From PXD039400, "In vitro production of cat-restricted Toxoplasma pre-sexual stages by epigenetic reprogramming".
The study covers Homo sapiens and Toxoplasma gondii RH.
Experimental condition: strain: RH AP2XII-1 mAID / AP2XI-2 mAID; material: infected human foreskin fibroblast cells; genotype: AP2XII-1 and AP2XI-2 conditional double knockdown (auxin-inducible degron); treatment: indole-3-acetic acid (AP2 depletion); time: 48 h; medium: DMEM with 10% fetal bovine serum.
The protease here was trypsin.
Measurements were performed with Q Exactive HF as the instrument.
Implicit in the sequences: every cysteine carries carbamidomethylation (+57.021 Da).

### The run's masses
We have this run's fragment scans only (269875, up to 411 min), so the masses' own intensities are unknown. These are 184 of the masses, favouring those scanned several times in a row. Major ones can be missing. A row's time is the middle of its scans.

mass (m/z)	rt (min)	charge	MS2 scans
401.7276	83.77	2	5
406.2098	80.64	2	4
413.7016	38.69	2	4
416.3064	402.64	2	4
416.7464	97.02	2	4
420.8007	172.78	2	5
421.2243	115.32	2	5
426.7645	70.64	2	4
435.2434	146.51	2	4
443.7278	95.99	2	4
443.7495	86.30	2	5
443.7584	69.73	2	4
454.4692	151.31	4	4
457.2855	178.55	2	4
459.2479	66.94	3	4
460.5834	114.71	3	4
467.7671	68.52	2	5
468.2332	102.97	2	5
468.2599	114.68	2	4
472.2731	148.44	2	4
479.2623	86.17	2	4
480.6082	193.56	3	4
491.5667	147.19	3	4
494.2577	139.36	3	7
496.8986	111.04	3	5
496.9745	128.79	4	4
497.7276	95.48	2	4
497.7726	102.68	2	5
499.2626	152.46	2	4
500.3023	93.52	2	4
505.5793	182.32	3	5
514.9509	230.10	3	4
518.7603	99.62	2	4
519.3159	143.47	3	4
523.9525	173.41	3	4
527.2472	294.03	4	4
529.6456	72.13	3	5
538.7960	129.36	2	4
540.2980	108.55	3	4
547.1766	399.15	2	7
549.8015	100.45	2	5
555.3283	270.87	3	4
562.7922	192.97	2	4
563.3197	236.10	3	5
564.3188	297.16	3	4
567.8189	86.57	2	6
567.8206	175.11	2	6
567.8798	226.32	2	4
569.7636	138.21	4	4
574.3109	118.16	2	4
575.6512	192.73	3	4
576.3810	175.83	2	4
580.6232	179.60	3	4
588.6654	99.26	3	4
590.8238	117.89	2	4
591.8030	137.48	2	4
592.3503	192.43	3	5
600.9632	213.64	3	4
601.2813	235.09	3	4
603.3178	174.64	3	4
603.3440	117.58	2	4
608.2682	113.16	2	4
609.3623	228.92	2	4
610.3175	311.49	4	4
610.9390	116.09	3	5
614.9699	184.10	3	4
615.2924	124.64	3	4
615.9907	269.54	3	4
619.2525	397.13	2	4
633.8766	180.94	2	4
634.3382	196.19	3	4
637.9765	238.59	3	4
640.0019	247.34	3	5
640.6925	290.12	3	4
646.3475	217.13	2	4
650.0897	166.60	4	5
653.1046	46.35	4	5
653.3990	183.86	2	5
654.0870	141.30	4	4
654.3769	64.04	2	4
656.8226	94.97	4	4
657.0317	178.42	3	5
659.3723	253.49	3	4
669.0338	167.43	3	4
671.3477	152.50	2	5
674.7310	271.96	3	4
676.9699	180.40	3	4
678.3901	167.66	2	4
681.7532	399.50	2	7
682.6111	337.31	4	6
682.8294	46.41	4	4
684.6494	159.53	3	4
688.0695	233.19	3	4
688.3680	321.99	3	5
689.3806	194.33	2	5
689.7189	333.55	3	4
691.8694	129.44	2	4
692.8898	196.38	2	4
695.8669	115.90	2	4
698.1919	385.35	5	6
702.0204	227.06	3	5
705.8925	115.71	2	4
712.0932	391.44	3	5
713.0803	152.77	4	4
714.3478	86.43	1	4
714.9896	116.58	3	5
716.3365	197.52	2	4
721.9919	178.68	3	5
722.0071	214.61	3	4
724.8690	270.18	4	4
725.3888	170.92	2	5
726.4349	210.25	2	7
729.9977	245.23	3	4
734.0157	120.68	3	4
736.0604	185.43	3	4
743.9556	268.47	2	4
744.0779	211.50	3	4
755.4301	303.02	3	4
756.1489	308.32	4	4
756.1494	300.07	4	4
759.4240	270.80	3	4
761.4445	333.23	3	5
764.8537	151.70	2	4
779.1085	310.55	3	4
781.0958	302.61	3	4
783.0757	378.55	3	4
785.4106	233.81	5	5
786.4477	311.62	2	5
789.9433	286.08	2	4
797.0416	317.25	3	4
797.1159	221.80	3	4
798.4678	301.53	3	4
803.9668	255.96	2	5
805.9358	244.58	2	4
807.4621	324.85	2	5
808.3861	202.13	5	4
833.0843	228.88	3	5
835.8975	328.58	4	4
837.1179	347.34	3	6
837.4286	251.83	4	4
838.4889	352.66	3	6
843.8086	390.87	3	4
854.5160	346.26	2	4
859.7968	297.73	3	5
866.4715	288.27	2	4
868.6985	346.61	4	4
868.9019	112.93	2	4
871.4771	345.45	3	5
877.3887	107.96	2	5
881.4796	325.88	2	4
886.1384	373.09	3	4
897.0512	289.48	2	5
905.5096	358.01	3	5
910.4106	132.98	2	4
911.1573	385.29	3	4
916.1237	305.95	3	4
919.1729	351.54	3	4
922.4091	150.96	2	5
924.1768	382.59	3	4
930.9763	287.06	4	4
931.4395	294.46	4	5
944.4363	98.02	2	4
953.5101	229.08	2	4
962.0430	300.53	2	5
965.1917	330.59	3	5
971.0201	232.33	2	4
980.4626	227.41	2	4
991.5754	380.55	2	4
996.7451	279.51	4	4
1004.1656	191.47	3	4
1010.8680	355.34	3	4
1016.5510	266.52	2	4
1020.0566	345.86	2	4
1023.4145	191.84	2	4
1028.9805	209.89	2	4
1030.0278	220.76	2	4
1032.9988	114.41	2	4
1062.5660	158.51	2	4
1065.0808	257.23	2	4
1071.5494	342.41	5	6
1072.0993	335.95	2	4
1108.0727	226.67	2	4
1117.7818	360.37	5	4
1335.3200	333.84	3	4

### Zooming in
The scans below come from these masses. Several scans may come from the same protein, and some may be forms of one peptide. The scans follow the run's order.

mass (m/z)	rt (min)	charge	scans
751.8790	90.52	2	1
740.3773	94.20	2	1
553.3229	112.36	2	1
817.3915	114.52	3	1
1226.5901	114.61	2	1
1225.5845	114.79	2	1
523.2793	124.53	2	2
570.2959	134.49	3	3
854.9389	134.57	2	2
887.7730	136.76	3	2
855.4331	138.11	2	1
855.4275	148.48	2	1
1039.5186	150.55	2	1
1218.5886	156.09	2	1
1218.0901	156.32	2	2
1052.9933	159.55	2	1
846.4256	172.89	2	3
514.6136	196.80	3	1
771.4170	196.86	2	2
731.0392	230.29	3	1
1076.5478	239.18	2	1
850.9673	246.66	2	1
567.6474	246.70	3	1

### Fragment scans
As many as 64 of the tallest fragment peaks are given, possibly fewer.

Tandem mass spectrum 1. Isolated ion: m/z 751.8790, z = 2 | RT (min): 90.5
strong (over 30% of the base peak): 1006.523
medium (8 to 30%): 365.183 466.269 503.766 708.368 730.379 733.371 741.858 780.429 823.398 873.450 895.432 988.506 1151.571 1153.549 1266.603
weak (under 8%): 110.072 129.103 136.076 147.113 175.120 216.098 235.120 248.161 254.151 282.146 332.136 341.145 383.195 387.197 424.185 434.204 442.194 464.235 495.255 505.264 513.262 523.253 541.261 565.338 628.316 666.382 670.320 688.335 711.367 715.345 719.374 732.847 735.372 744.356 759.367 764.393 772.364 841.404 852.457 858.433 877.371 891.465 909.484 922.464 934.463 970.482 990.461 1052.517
Proposed peptide: (-17.03)-QAVTNPENTVFATK
Estimated probability: 99%
Assignments: 129.103 y(1)-H2O, 147.113 y(1), 216.098 internal TN, 248.161 y(2), 254.151 a(3), 282.146 b(3), 341.145 internal NPE, 365.183 b(4)-H2O, 383.195 b(4), 442.194 internal TNPE, 466.269 y(4), 495.255 y(9)-NH3(2+), 503.766 y(9)(2+), 541.261 internal PENTV, 565.338 y(5), 666.382 y(6), 688.335 internal PENTVF, 780.429 y(7), 891.465 y(8)-H2O, 988.506 y(9)-H2O, 1006.523 y(9)

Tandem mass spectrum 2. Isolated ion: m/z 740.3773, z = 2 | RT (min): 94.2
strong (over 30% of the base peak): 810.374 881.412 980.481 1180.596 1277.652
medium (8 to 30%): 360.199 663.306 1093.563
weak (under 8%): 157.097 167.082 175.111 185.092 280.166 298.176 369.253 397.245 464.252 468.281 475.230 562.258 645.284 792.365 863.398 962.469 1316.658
Proposed peptide: TTPSIVAFTSDGQR
Estimated probability: 99%
Assignments: 175.111 a(2), 185.092 b(2)-H2O, 280.166 internal PSI-H2O, 298.176 internal PSI, 360.199 y(3), 397.245 internal PSIV, 468.281 internal PSIVA, 475.230 y(4), 562.258 y(5), 663.306 y(6), 792.365 y(7)-H2O, 810.374 y(7), 863.398 y(8)-H2O, 881.412 y(8), 962.469 y(9)-H2O, 980.481 y(9), 1093.563 y(10), 1180.596 y(11), 1277.652 y(12)

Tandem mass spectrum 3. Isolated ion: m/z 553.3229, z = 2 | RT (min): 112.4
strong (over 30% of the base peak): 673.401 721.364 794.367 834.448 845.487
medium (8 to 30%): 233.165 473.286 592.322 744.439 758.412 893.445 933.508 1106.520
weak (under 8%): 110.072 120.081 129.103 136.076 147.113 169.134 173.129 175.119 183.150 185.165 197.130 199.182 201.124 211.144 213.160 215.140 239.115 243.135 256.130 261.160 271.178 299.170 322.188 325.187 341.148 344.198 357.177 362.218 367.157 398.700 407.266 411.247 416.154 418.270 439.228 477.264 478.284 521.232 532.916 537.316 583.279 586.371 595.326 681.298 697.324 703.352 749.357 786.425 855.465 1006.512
Proposed peptide: FLTASIGQLR
Estimated probability: 98%
Assignments: 120.081 Imm-F, 175.119 y(1), 233.165 a(2), 261.160 b(2), 271.178 y(2)-NH3, 299.170 internal IGQ, 344.198 b(3)-H2O, 473.286 y(4), 586.371 y(5), 673.401 y(6), 744.439 y(7), 845.487 y(8)

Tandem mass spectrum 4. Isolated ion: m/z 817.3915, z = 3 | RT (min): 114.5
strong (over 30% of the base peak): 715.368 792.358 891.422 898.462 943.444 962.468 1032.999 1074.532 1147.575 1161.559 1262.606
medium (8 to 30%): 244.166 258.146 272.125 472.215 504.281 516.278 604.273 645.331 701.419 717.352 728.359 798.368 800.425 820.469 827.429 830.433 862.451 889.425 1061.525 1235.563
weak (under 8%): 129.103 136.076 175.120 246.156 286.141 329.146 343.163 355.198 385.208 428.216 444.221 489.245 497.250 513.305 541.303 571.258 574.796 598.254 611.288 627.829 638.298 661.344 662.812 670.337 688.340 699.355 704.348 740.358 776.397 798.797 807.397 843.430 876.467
Proposed peptide: GDVVGIDLGTTNSCVAVM(+15.99)EGSQPK
Estimated probability: 90%
Assignments: 129.103 y(1)-H2O, 244.166 y(2), 272.125 b(3), 286.141 internal GID, 355.198 y(3)-NH3, 385.208 internal VGID, 428.216 b(5), 513.305 a(6), 516.278 y(5), 541.303 b(6), 611.288 y(11)(2+), 645.331 y(6), 728.359 y(7)-CH4SO, 792.358 y(7), 827.429 y(8)-CH4SO, 889.425 y(17)-NH3(2+), 891.422 y(8), 898.462 y(9)-CH4SO, 962.468 y(9), 1061.525 y(10)
Apparently also in the isolation window: TGVITSPDFPNPYPK, charge 2, m/z 816.91; its peaks: 258.146 b(3), 504.281 y(4), 862.451 y(7), 1074.532 y(9), 1161.559 y(10), 1262.606 y(11)

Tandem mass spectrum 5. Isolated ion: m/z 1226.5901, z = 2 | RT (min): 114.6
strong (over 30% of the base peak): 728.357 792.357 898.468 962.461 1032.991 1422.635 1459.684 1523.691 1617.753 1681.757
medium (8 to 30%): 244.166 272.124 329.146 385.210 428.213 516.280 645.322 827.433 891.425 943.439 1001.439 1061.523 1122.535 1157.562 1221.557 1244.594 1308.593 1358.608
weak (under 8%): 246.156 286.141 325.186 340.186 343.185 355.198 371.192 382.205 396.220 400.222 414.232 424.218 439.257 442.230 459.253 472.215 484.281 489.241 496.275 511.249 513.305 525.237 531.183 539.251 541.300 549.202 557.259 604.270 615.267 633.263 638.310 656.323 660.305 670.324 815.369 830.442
Proposed peptide: GDVVGIDLGTTNSCVAVM(+15.99)EGSQPK picked at isotope +2
Estimated probability: 99%
Assignments: 244.166 y(2), 272.124 b(3), 286.141 internal GID, 355.198 y(3)-NH3, 371.192 b(4), 385.210 internal VGID, 400.222 a(5), 428.213 b(5), 442.230 y(4)-NH3, 459.253 y(4), 513.305 a(6), 516.280 y(5), 541.300 b(6), 638.310 b(7)-H2O, 645.322 y(6), 656.323 b(7), 728.357 y(7)-CH4SO, 792.357 y(7), 891.425 y(8), 898.468 y(9)-CH4SO, 962.461 y(9), 1061.523 y(10), 1157.562 y(11)-CH4SO, 1221.557 y(11), 1244.594 y(12)-CH4SO, 1308.593 y(12), 1422.635 y(13), 1459.684 y(14)-CH4SO, 1523.691 y(14), 1617.753 y(16)-CH4SO, 1681.757 y(16)

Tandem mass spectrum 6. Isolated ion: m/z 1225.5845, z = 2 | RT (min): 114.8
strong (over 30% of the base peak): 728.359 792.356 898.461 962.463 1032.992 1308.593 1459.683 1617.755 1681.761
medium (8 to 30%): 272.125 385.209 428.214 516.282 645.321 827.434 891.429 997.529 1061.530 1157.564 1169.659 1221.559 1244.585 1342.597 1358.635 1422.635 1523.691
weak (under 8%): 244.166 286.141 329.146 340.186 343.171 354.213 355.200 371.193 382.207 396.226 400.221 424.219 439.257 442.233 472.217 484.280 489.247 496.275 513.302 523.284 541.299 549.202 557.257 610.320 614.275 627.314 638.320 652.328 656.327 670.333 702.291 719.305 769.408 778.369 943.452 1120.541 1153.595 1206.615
The same neutral mass as scan 4, at another charge and at about the same time. Shared peaks include that scan's b(6), y(2), y(5), y(6), y(7), y(8), y(9) and y(10).
Proposed peptide: GDVVGIDLGTTNSCVAVM(+15.99)EGSQPK
Estimated probability: 99%
Assignments: 244.166 y(2), 272.125 b(3), 286.141 internal GID, 354.213 y(3)-H2O, 355.200 y(3)-NH3, 371.193 b(4), 385.209 internal VGID, 400.221 a(5), 428.214 b(5), 442.233 y(4)-NH3, 513.302 a(6), 516.282 y(5), 523.284 b(6)-H2O, 541.299 b(6), 627.314 y(6)-H2O, 638.320 b(7)-H2O, 645.321 y(6), 656.327 b(7), 728.359 y(7)-CH4SO, 769.408 b(8), 792.356 y(7), 891.429 y(8), 898.461 y(9)-CH4SO, 962.463 y(9), 997.529 y(10)-CH4SO, 1061.530 y(10), 1157.564 y(11)-CH4SO, 1221.559 y(11), 1308.593 y(12), 1358.635 y(13)-CH4SO, 1422.635 y(13), 1459.683 y(14)-CH4SO, 1523.691 y(14), 1617.755 y(16)-CH4SO, 1681.761 y(16)

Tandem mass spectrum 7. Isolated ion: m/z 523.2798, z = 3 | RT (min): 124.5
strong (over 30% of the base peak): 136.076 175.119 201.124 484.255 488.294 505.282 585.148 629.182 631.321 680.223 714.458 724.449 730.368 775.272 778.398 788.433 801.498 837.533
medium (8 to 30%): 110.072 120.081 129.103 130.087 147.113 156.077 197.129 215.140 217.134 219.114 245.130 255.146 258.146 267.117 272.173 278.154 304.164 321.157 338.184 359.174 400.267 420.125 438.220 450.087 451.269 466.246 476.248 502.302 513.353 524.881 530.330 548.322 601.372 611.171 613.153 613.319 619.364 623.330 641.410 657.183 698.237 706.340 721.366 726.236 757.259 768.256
Proposed peptide: none found

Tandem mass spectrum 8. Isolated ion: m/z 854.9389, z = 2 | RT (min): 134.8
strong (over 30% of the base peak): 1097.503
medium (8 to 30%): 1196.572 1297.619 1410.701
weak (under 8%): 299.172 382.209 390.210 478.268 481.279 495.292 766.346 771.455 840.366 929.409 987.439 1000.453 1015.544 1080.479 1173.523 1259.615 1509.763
Proposed peptide: QAVITVPAYFNDSQR
Estimated probability: 99%
Assignments: 299.172 b(3), 390.210 y(3), 495.292 b(5)-H2O, 766.346 y(6), 929.409 y(7), 1000.453 y(8), 1080.479 y(9)-NH3, 1097.503 y(9), 1196.572 y(10), 1297.619 y(11), 1410.701 y(12), 1509.763 y(13)

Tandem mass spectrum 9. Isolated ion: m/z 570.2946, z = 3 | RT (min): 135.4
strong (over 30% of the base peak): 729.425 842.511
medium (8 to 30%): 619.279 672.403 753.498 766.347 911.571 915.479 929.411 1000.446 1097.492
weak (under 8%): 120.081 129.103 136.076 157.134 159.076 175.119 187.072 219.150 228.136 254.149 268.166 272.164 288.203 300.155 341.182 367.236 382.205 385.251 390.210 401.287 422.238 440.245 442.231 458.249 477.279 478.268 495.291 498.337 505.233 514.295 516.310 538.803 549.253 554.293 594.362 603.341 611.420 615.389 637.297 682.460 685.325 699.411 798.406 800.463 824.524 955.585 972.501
The same neutral mass as scan 8, at another charge. The peaks in common include that scan's y(3), y(6), y(7), y(8) and y(9).
Proposed peptide: QAVITVPAYFNDSQR
Estimated probability: 99%
Assignments: 120.081 Imm-F, 136.076 Imm-Y, 175.119 y(1), 268.166 internal VPA, 390.210 y(3), 495.291 b(5)-H2O, 505.233 y(4), 549.253 y(9)(2+), 594.362 b(6)-H2O, 619.279 y(5), 766.347 y(6), 929.411 y(7), 1000.446 y(8), 1097.492 y(9)

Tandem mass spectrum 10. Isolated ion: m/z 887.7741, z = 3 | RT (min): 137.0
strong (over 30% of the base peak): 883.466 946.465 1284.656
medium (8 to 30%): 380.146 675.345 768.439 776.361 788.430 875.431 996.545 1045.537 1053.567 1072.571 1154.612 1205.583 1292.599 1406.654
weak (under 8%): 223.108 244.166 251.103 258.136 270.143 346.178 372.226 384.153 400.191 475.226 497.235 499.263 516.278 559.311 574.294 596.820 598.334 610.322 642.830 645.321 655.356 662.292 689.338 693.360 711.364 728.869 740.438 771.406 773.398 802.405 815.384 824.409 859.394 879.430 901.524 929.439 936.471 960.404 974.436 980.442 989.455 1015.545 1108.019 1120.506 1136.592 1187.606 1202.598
Against scan 6, the neutral mass is about 211.15 Da heavier. Recurring here: that scan's y(2), y(5) and y(6).
Proposed peptide: ARGDVVGIDLGTTNSCVAVMEGSQPK
Estimated probability: 99%
Assignments: 244.166 y(2), 372.226 y(3), 400.191 b(4), 499.263 b(5), 516.278 y(5), 598.334 b(6), 645.321 y(6), 655.356 b(7), 728.869 b(15)(2+), 740.438 a(8), 768.439 b(8), 776.361 y(7), 875.431 y(8), 883.466 b(9), 929.439 y(9)-NH3, 946.465 y(9), 996.545 b(10), 1045.537 y(10), 1053.567 b(11), 1136.592 b(12)-H2O, 1154.612 b(12), 1205.583 y(11), 1292.599 y(12), 1406.654 y(13)

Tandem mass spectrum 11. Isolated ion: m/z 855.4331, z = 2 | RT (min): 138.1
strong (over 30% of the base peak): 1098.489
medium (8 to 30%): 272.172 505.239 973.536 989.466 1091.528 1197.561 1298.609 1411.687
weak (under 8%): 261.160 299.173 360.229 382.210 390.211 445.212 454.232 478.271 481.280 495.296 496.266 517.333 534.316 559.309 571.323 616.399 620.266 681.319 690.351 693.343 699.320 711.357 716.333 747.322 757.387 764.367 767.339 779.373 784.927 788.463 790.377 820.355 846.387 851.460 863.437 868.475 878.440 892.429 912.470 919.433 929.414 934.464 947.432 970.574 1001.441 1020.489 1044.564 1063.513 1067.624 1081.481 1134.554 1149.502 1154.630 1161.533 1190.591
Compared with scan 8, the neutral mass is about 0.99 Da heavier. The peaks in common include scan 8's b(3) and y(3). Moved by the same mass: that scan's y(6) to 767.339, y(8) to 1001.441, y(9) to 1098.489, y(10) to 1197.561, y(11) to 1298.609.
Proposed peptide: QAVITVPAYFN(+0.98)DSQR
Estimated probability: 99%
Assignments: 299.173 b(3), 390.211 y(3), 495.296 b(5)-H2O, 505.239 y(4), 620.266 y(5), 767.339 y(6), 1001.441 y(8), 1098.489 y(9), 1197.561 y(10), 1298.609 y(11), 1411.687 y(12)

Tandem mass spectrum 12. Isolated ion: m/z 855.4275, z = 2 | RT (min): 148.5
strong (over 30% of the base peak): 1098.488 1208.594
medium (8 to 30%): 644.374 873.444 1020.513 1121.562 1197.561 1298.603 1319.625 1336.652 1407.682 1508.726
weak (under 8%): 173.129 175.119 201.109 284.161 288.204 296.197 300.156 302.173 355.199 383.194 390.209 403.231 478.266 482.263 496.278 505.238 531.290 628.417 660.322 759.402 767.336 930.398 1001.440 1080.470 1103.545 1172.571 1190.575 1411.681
The same precursor as scan 11, but 10 min later. Recurring here: that scan's y(3), y(4), y(6), y(8), y(9), y(10), y(11) and y(12).
Proposed peptide: QAVITVPAYFN(+0.98)DSQR
Estimated probability: 95%
Assignments: 175.119 y(1), 390.209 y(3), 496.278 b(5)-NH3, 505.238 y(4), 767.336 y(6), 930.398 y(7), 1001.440 y(8), 1080.470 y(9)-H2O, 1098.488 y(9), 1197.561 y(10), 1298.603 y(11), 1407.682 b(13), 1411.681 y(12)

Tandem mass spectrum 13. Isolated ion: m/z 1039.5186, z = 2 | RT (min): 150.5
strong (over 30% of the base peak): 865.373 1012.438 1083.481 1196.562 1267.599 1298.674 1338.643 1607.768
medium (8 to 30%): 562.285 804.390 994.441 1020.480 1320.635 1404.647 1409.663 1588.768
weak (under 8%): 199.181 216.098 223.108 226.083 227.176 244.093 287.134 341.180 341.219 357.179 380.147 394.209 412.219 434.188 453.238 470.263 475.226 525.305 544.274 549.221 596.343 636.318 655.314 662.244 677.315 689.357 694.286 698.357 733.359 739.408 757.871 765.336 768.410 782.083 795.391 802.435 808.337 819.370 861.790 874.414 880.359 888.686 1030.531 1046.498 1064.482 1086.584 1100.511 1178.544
Proposed peptide: IINEPTAAALAFGMDKDDGK picked at isotope +1
Estimated probability: 99%
Assignments: 199.181 a(2), 216.098 internal NE-CO, 226.083 internal NE-H2O, 227.176 b(2), 244.093 internal NE, 341.180 internal PTAA, 341.219 b(3), 357.179 internal INE, 412.219 internal PTAAA, 434.188 y(4), 453.238 b(4)-NH3, 470.263 b(4), 525.305 internal PTAAAL, 544.274 y(5)-H2O, 562.285 y(5), 677.315 y(6), 739.408 b(7), 795.391 y(16)-H2O(2+), 804.390 y(16)(2+), 808.337 y(7), 865.373 y(8), 994.441 y(9)-H2O, 1012.438 y(9), 1083.481 y(10), 1178.544 y(11)-H2O, 1196.562 y(11), 1267.599 y(12), 1320.635 y(13)-H2O, 1338.643 y(13), 1409.663 y(14), 1607.768 y(16)

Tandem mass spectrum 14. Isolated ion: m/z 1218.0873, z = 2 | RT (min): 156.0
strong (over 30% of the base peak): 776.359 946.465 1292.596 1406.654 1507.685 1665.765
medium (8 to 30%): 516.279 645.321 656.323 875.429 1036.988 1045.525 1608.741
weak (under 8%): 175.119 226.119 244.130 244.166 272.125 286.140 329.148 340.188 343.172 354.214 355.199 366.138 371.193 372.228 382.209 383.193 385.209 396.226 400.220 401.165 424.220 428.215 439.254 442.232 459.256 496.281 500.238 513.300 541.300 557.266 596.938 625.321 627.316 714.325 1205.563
Proposed peptide: GDVVGIDLGTTNSCVAVMEGSQPK picked at isotope +1
Estimated probability: 99%
Assignments: 226.119 internal QP, 244.130 a(3), 244.166 y(2), 272.125 b(3), 286.140 internal GID, 354.214 y(3)-H2O, 355.199 y(3)-NH3, 371.193 b(4), 372.228 y(3), 385.209 internal VGID, 400.220 a(5), 428.215 b(5), 442.232 y(4)-NH3, 459.256 y(4), 516.279 y(5), 541.300 b(6), 627.316 y(6)-H2O, 645.321 y(6), 656.323 b(7), 776.359 y(7), 875.429 y(8), 946.465 y(9), 1045.525 y(10), 1205.563 y(11), 1292.596 y(12), 1406.654 y(13), 1507.685 y(14), 1608.741 y(15), 1665.765 y(16)

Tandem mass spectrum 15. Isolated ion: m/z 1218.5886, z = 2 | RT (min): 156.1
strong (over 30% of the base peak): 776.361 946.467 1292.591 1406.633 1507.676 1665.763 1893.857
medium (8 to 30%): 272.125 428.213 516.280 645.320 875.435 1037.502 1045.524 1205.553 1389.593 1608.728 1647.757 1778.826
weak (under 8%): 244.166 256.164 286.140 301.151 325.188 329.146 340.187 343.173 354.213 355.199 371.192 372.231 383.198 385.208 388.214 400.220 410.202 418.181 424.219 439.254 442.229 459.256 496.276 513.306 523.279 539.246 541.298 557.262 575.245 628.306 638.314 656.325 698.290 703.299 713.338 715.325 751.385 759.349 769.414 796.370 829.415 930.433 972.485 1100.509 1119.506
Proposed peptide: GDVVGIDLGTTNSCVAVMEGSQPK picked at isotope +2
Estimated probability: 99%
Assignments: 244.166 y(2), 256.164 internal VVG, 272.125 b(3), 286.140 internal GID, 354.213 y(3)-H2O, 355.199 y(3)-NH3, 371.192 b(4), 372.231 y(3), 385.208 internal VGID, 400.220 a(5), 410.202 b(5)-H2O, 428.213 b(5), 442.229 y(4)-NH3, 459.256 y(4), 513.306 a(6), 516.280 y(5), 523.279 b(6)-H2O, 541.298 b(6), 628.306 y(6)-NH3, 638.314 b(7)-H2O, 645.320 y(6), 656.325 b(7), 751.385 b(8)-H2O, 759.349 y(7)-NH3, 769.414 b(8), 776.361 y(7), 796.370 y(15)-NH3(2+), 875.435 y(8), 946.467 y(9), 1045.524 y(10), 1205.553 y(11), 1292.591 y(12), 1389.593 y(13)-NH3, 1406.633 y(13), 1507.676 y(14), 1608.728 y(15), 1647.757 y(16)-H2O, 1665.763 y(16), 1778.826 y(17), 1893.857 y(18)

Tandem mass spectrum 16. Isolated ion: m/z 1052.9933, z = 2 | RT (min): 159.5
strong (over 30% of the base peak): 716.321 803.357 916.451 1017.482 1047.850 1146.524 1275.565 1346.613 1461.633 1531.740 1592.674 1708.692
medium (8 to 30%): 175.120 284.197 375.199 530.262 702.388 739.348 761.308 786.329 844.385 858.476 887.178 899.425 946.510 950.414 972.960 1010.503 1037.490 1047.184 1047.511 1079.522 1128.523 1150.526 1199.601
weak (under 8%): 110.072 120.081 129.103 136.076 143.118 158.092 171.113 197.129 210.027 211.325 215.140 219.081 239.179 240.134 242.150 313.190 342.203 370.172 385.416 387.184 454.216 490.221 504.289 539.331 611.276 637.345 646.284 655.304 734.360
Proposed peptide: AVLLDMDAEETLSPEDAER picked at isotope +1
Estimated probability: 99%
Assignments: 143.118 a(2), 158.092 y(1)-NH3, 171.113 b(2), 175.120 y(1), 197.129 internal TL-H2O, 215.140 internal TL, 284.197 b(3), 342.203 internal LLD, 375.199 y(3), 490.221 y(4), 716.321 y(6), 786.329 y(7)-NH3, 803.357 y(7), 899.425 y(8)-NH3, 916.451 y(8), 1017.482 y(9), 1128.523 y(10)-H2O, 1146.524 y(10), 1275.565 y(11), 1346.613 y(12), 1461.633 y(13), 1592.674 y(14)

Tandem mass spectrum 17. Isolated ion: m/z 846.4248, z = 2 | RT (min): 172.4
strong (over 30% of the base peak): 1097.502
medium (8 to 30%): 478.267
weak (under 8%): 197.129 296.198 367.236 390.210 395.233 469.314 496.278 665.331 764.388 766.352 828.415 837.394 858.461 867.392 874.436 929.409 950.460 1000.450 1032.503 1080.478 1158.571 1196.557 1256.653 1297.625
Relative to scan 9, this peptide measures about 17.03 Da lighter. The peaks in common include that scan's y(3), y(6), y(7), y(8) and y(9).
Proposed peptide: (-17.03)-QAVITVPAYFNDSQR
Estimated probability: 99%
Assignments: 197.129 internal VP, 367.236 a(4), 390.210 y(3), 395.233 b(4), 478.267 b(5)-H2O, 496.278 b(5), 766.352 y(6), 929.409 y(7), 1000.450 y(8), 1080.478 y(9)-NH3, 1097.502 y(9), 1196.557 y(10), 1297.625 y(11)

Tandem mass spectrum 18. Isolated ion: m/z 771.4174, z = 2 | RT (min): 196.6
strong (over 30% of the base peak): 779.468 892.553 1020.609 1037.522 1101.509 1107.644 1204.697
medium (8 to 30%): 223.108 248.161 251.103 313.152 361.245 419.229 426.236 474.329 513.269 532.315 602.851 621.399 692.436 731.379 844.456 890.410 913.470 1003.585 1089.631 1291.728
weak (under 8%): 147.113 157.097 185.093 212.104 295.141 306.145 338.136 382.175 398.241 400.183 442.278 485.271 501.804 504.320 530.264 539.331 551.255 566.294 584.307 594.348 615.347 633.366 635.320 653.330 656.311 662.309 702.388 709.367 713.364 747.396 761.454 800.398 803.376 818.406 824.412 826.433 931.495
Proposed peptide: SYSPSQISAFILTK
Estimated probability: 99%
Assignments: 147.113 y(1), 157.097 internal SP-CO, 185.093 internal SP, 223.108 a(2), 248.161 y(2), 251.103 b(2), 295.141 internal PSQ-H2O, 306.145 internal SAF, 313.152 internal PSQ, 338.136 b(3), 361.245 y(3), 400.183 internal SPSQ, 419.229 internal ISAF, 426.236 internal PSQI, 474.329 y(4), 501.804 y(9)-H2O(2+), 513.269 internal PSQIS, 584.307 internal PSQISA, 602.851 y(11)(2+), 621.399 y(5), 692.436 y(6), 761.454 y(7)-H2O, 779.468 y(7), 892.553 y(8), 1003.585 y(9)-NH3, 1020.609 y(9), 1089.631 y(10)-H2O, 1107.644 y(10), 1204.697 y(11), 1291.728 y(12)

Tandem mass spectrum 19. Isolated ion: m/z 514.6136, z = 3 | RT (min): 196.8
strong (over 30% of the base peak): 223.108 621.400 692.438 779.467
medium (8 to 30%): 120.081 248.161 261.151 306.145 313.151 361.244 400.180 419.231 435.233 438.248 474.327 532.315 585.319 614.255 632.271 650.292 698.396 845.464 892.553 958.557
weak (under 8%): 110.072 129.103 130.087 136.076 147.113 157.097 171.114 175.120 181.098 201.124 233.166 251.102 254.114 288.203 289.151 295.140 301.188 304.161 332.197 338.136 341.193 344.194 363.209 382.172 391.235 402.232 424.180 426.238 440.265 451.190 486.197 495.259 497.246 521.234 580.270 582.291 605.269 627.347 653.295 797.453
The same neutral mass as scan 18, in a different charge state and at about the same time. Recurring here: that scan's y(1), y(2), y(3), y(4), y(5), y(6), y(7) and y(8).
Proposed peptide: SYSPSQISAFILTK
Estimated probability: 99%
Assignments: 120.081 Imm-F, 129.103 y(1)-H2O, 130.087 y(1)-NH3, 136.076 Imm-Y, 147.113 y(1), 201.124 internal IS, 223.108 a(2), 248.161 y(2), 251.102 b(2), 295.140 internal PSQ-H2O, 306.145 internal SAF, 313.151 internal PSQ, 332.197 internal AFI, 338.136 b(3), 361.244 y(3), 400.180 internal SPSQ, 419.231 internal ISAF, 426.238 internal PSQI, 474.327 y(4), 621.400 y(5), 632.271 b(6)-H2O, 692.438 y(6), 779.467 y(7), 892.553 y(8)

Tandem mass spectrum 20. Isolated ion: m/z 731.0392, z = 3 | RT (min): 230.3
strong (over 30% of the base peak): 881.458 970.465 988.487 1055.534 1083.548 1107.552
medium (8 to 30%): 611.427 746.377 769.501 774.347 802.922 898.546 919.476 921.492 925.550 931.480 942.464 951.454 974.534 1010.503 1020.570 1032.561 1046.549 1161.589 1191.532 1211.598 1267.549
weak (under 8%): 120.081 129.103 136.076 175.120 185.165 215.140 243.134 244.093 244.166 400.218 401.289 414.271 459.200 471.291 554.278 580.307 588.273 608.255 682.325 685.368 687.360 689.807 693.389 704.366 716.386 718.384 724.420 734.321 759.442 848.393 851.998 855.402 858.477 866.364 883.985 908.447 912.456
Proposed peptide: NSADRETPVLPEGMLEYLR picked at isotope +1
Estimated probability: 90%
Assignments: 136.076 Imm-Y, 175.120 y(1), 554.278 y(9)(2+), 580.307 y(4), 693.389 y(5), 774.347 b(7), 881.458 y(7), 942.464 a(9), 970.465 b(9), 1010.503 y(8), 1083.548 b(10), 1107.552 y(9)

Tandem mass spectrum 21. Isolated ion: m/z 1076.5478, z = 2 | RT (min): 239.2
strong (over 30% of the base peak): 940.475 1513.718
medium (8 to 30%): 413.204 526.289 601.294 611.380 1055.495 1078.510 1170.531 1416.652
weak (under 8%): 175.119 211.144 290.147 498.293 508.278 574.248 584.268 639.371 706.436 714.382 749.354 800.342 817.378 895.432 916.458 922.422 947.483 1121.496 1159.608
Proposed peptide: IPLSDIPFVDDPEIPVDDR
Estimated probability: 99%
Assignments: 175.119 y(1), 211.144 b(2), 290.147 y(2), 413.204 internal PLSD, 498.293 a(5), 508.278 b(5)-H2O, 526.289 b(5), 574.248 internal PFVDD, 584.268 y(5)-NH3, 601.294 y(5), 611.380 a(6), 639.371 b(6), 714.382 y(6), 940.475 y(8), 1055.495 y(9), 1170.531 y(10), 1416.652 y(12), 1513.718 y(13)

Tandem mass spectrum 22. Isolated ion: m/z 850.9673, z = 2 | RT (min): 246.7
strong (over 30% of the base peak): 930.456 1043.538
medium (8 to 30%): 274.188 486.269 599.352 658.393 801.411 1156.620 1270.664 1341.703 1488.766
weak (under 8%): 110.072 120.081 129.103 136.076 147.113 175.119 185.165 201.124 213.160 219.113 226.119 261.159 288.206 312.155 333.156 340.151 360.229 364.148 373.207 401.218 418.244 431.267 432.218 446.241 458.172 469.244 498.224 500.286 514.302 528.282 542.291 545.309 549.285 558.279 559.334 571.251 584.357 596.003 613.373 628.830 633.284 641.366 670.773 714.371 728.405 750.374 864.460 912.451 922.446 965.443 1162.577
Proposed peptide: VIFANIIESDIPDVR
Estimated probability: 99%
Assignments: 120.081 Imm-F, 175.119 y(1), 185.165 a(2), 213.160 b(2), 219.113 internal FA, 261.159 internal IF, 274.188 y(2), 312.155 internal PDV, 333.156 internal FAN, 360.229 b(3), 431.267 b(4), 446.241 internal IFAN, 469.244 y(4)-NH3, 486.269 y(4), 528.282 b(5)-NH3, 545.309 b(5), 599.352 y(5), 641.366 b(6)-NH3, 658.393 b(6), 801.411 y(7), 912.451 y(8)-H2O, 930.456 y(8), 1043.538 y(9), 1156.620 y(10), 1270.664 y(11), 1341.703 y(12), 1488.766 y(13)

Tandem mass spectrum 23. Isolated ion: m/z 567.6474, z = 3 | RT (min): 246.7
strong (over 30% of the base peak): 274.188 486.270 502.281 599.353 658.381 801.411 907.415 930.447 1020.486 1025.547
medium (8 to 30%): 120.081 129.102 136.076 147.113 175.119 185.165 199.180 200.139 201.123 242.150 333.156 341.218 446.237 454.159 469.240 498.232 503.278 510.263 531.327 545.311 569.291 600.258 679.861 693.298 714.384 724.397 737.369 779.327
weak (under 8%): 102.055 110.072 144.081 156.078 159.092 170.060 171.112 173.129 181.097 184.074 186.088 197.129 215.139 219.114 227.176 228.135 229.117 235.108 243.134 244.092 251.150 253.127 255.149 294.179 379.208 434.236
The same neutral mass as scan 22, in a different charge state and at about the same time. Shared peaks include scan 22's b(5), b(6), y(1), y(2), y(4), y(5), y(7) and y(8).
Proposed peptide: VIFANIIESDIPDVR
Estimated probability: 99%
Assignments: 102.055 Imm-E, 120.081 Imm-F, 175.119 y(1), 185.165 a(2), 274.188 y(2), 333.156 internal FAN, 341.218 internal NII, 446.237 internal IFAN, 469.240 y(4)-NH3, 486.270 y(4), 545.311 b(5), 599.353 y(5), 658.381 b(6), 714.384 y(6), 801.411 y(7), 930.447 y(8)

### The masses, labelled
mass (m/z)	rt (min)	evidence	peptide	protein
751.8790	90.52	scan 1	(-17.03)-QAVTNPENTVFATK	Heat shock protein (B6KHU4)
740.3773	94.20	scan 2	TTPSIVAFTSDGQR	Heat shock protein (B6KHU4)
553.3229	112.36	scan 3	FLTASIGQLR	Putative SAM-dependent RNA methyltransferase (B9PVE0)
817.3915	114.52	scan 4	GDVVGIDLGTTNSCVAVM(+15.99)EGSQPK	Heat shock protein (B6KHU4)
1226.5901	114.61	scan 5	GDVVGIDLGTTNSCVAVM(+15.99)EGSQPK picked at isotope +2	Heat shock protein (B6KHU4)
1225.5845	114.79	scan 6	GDVVGIDLGTTNSCVAVM(+15.99)EGSQPK	Heat shock protein (B6KHU4)
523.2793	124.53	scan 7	not assigned	-
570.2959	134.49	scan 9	QAVITVPAYFNDSQR	Heat shock protein (B6KHU4)
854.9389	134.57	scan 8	QAVITVPAYFNDSQR	Heat shock protein (B6KHU4)
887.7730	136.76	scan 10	ARGDVVGIDLGTTNSCVAVMEGSQPK	Heat shock protein (B6KHU4)
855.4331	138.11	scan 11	QAVITVPAYFN(+0.98)DSQR	Heat shock protein (B6KHU4)
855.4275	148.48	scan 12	QAVITVPAYFN(+0.98)DSQR	Heat shock protein (B6KHU4)
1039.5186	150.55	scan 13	IINEPTAAALAFGMDKDDGK picked at isotope +1	Heat shock protein (B6KHU4)
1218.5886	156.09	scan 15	GDVVGIDLGTTNSCVAVMEGSQPK picked at isotope +2	Heat shock protein (B6KHU4)
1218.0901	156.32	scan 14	GDVVGIDLGTTNSCVAVMEGSQPK picked at isotope +1	Heat shock protein (B6KHU4)
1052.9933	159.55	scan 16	AVLLDMDAEETLSPEDAER picked at isotope +1	Putative SAM-dependent RNA methyltransferase (B9PVE0)
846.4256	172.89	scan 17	(-17.03)-QAVITVPAYFNDSQR	Heat shock protein (B6KHU4)
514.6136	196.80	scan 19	SYSPSQISAFILTK	Heat shock protein (B6KHU4)
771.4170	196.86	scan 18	SYSPSQISAFILTK	Heat shock protein (B6KHU4)
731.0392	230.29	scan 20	NSADRETPVLPEGMLEYLR picked at isotope +1	Putative SAM-dependent RNA methyltransferase (B9PVE0)
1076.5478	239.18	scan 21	IPLSDIPFVDDPEIPVDDR	Putative SAM-dependent RNA methyltransferase (B9PVE0)
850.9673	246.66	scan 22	VIFANIIESDIPDVR	Putative SAM-dependent RNA methyltransferase (B9PVE0)
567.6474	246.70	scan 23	VIFANIIESDIPDVR	Putative SAM-dependent RNA methyltransferase (B9PVE0)

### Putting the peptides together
- Scans 1, 2, 4, 5, 6, 8, 9, 10, 11, 12, 13, 14, 15, 17, 18 and 19: 7 peptides of Heat shock protein (BN1205_000570, B6KHU4, Toxoplasma gondii). These scans cover residues 105-130, 140-153, 162-175, 214-227, 242-256 and 273-292 of its 728 residues.
- Scans 3, 16, 20, 21, 22 and 23: 5 peptides of Putative SAM-dependent RNA methyltransferase (BN1205_009890, B9PVE0, Toxoplasma gondii). These scans cover residues 39-53, 60-69, 77-95, 150-168 and 188-206 of its 214 residues.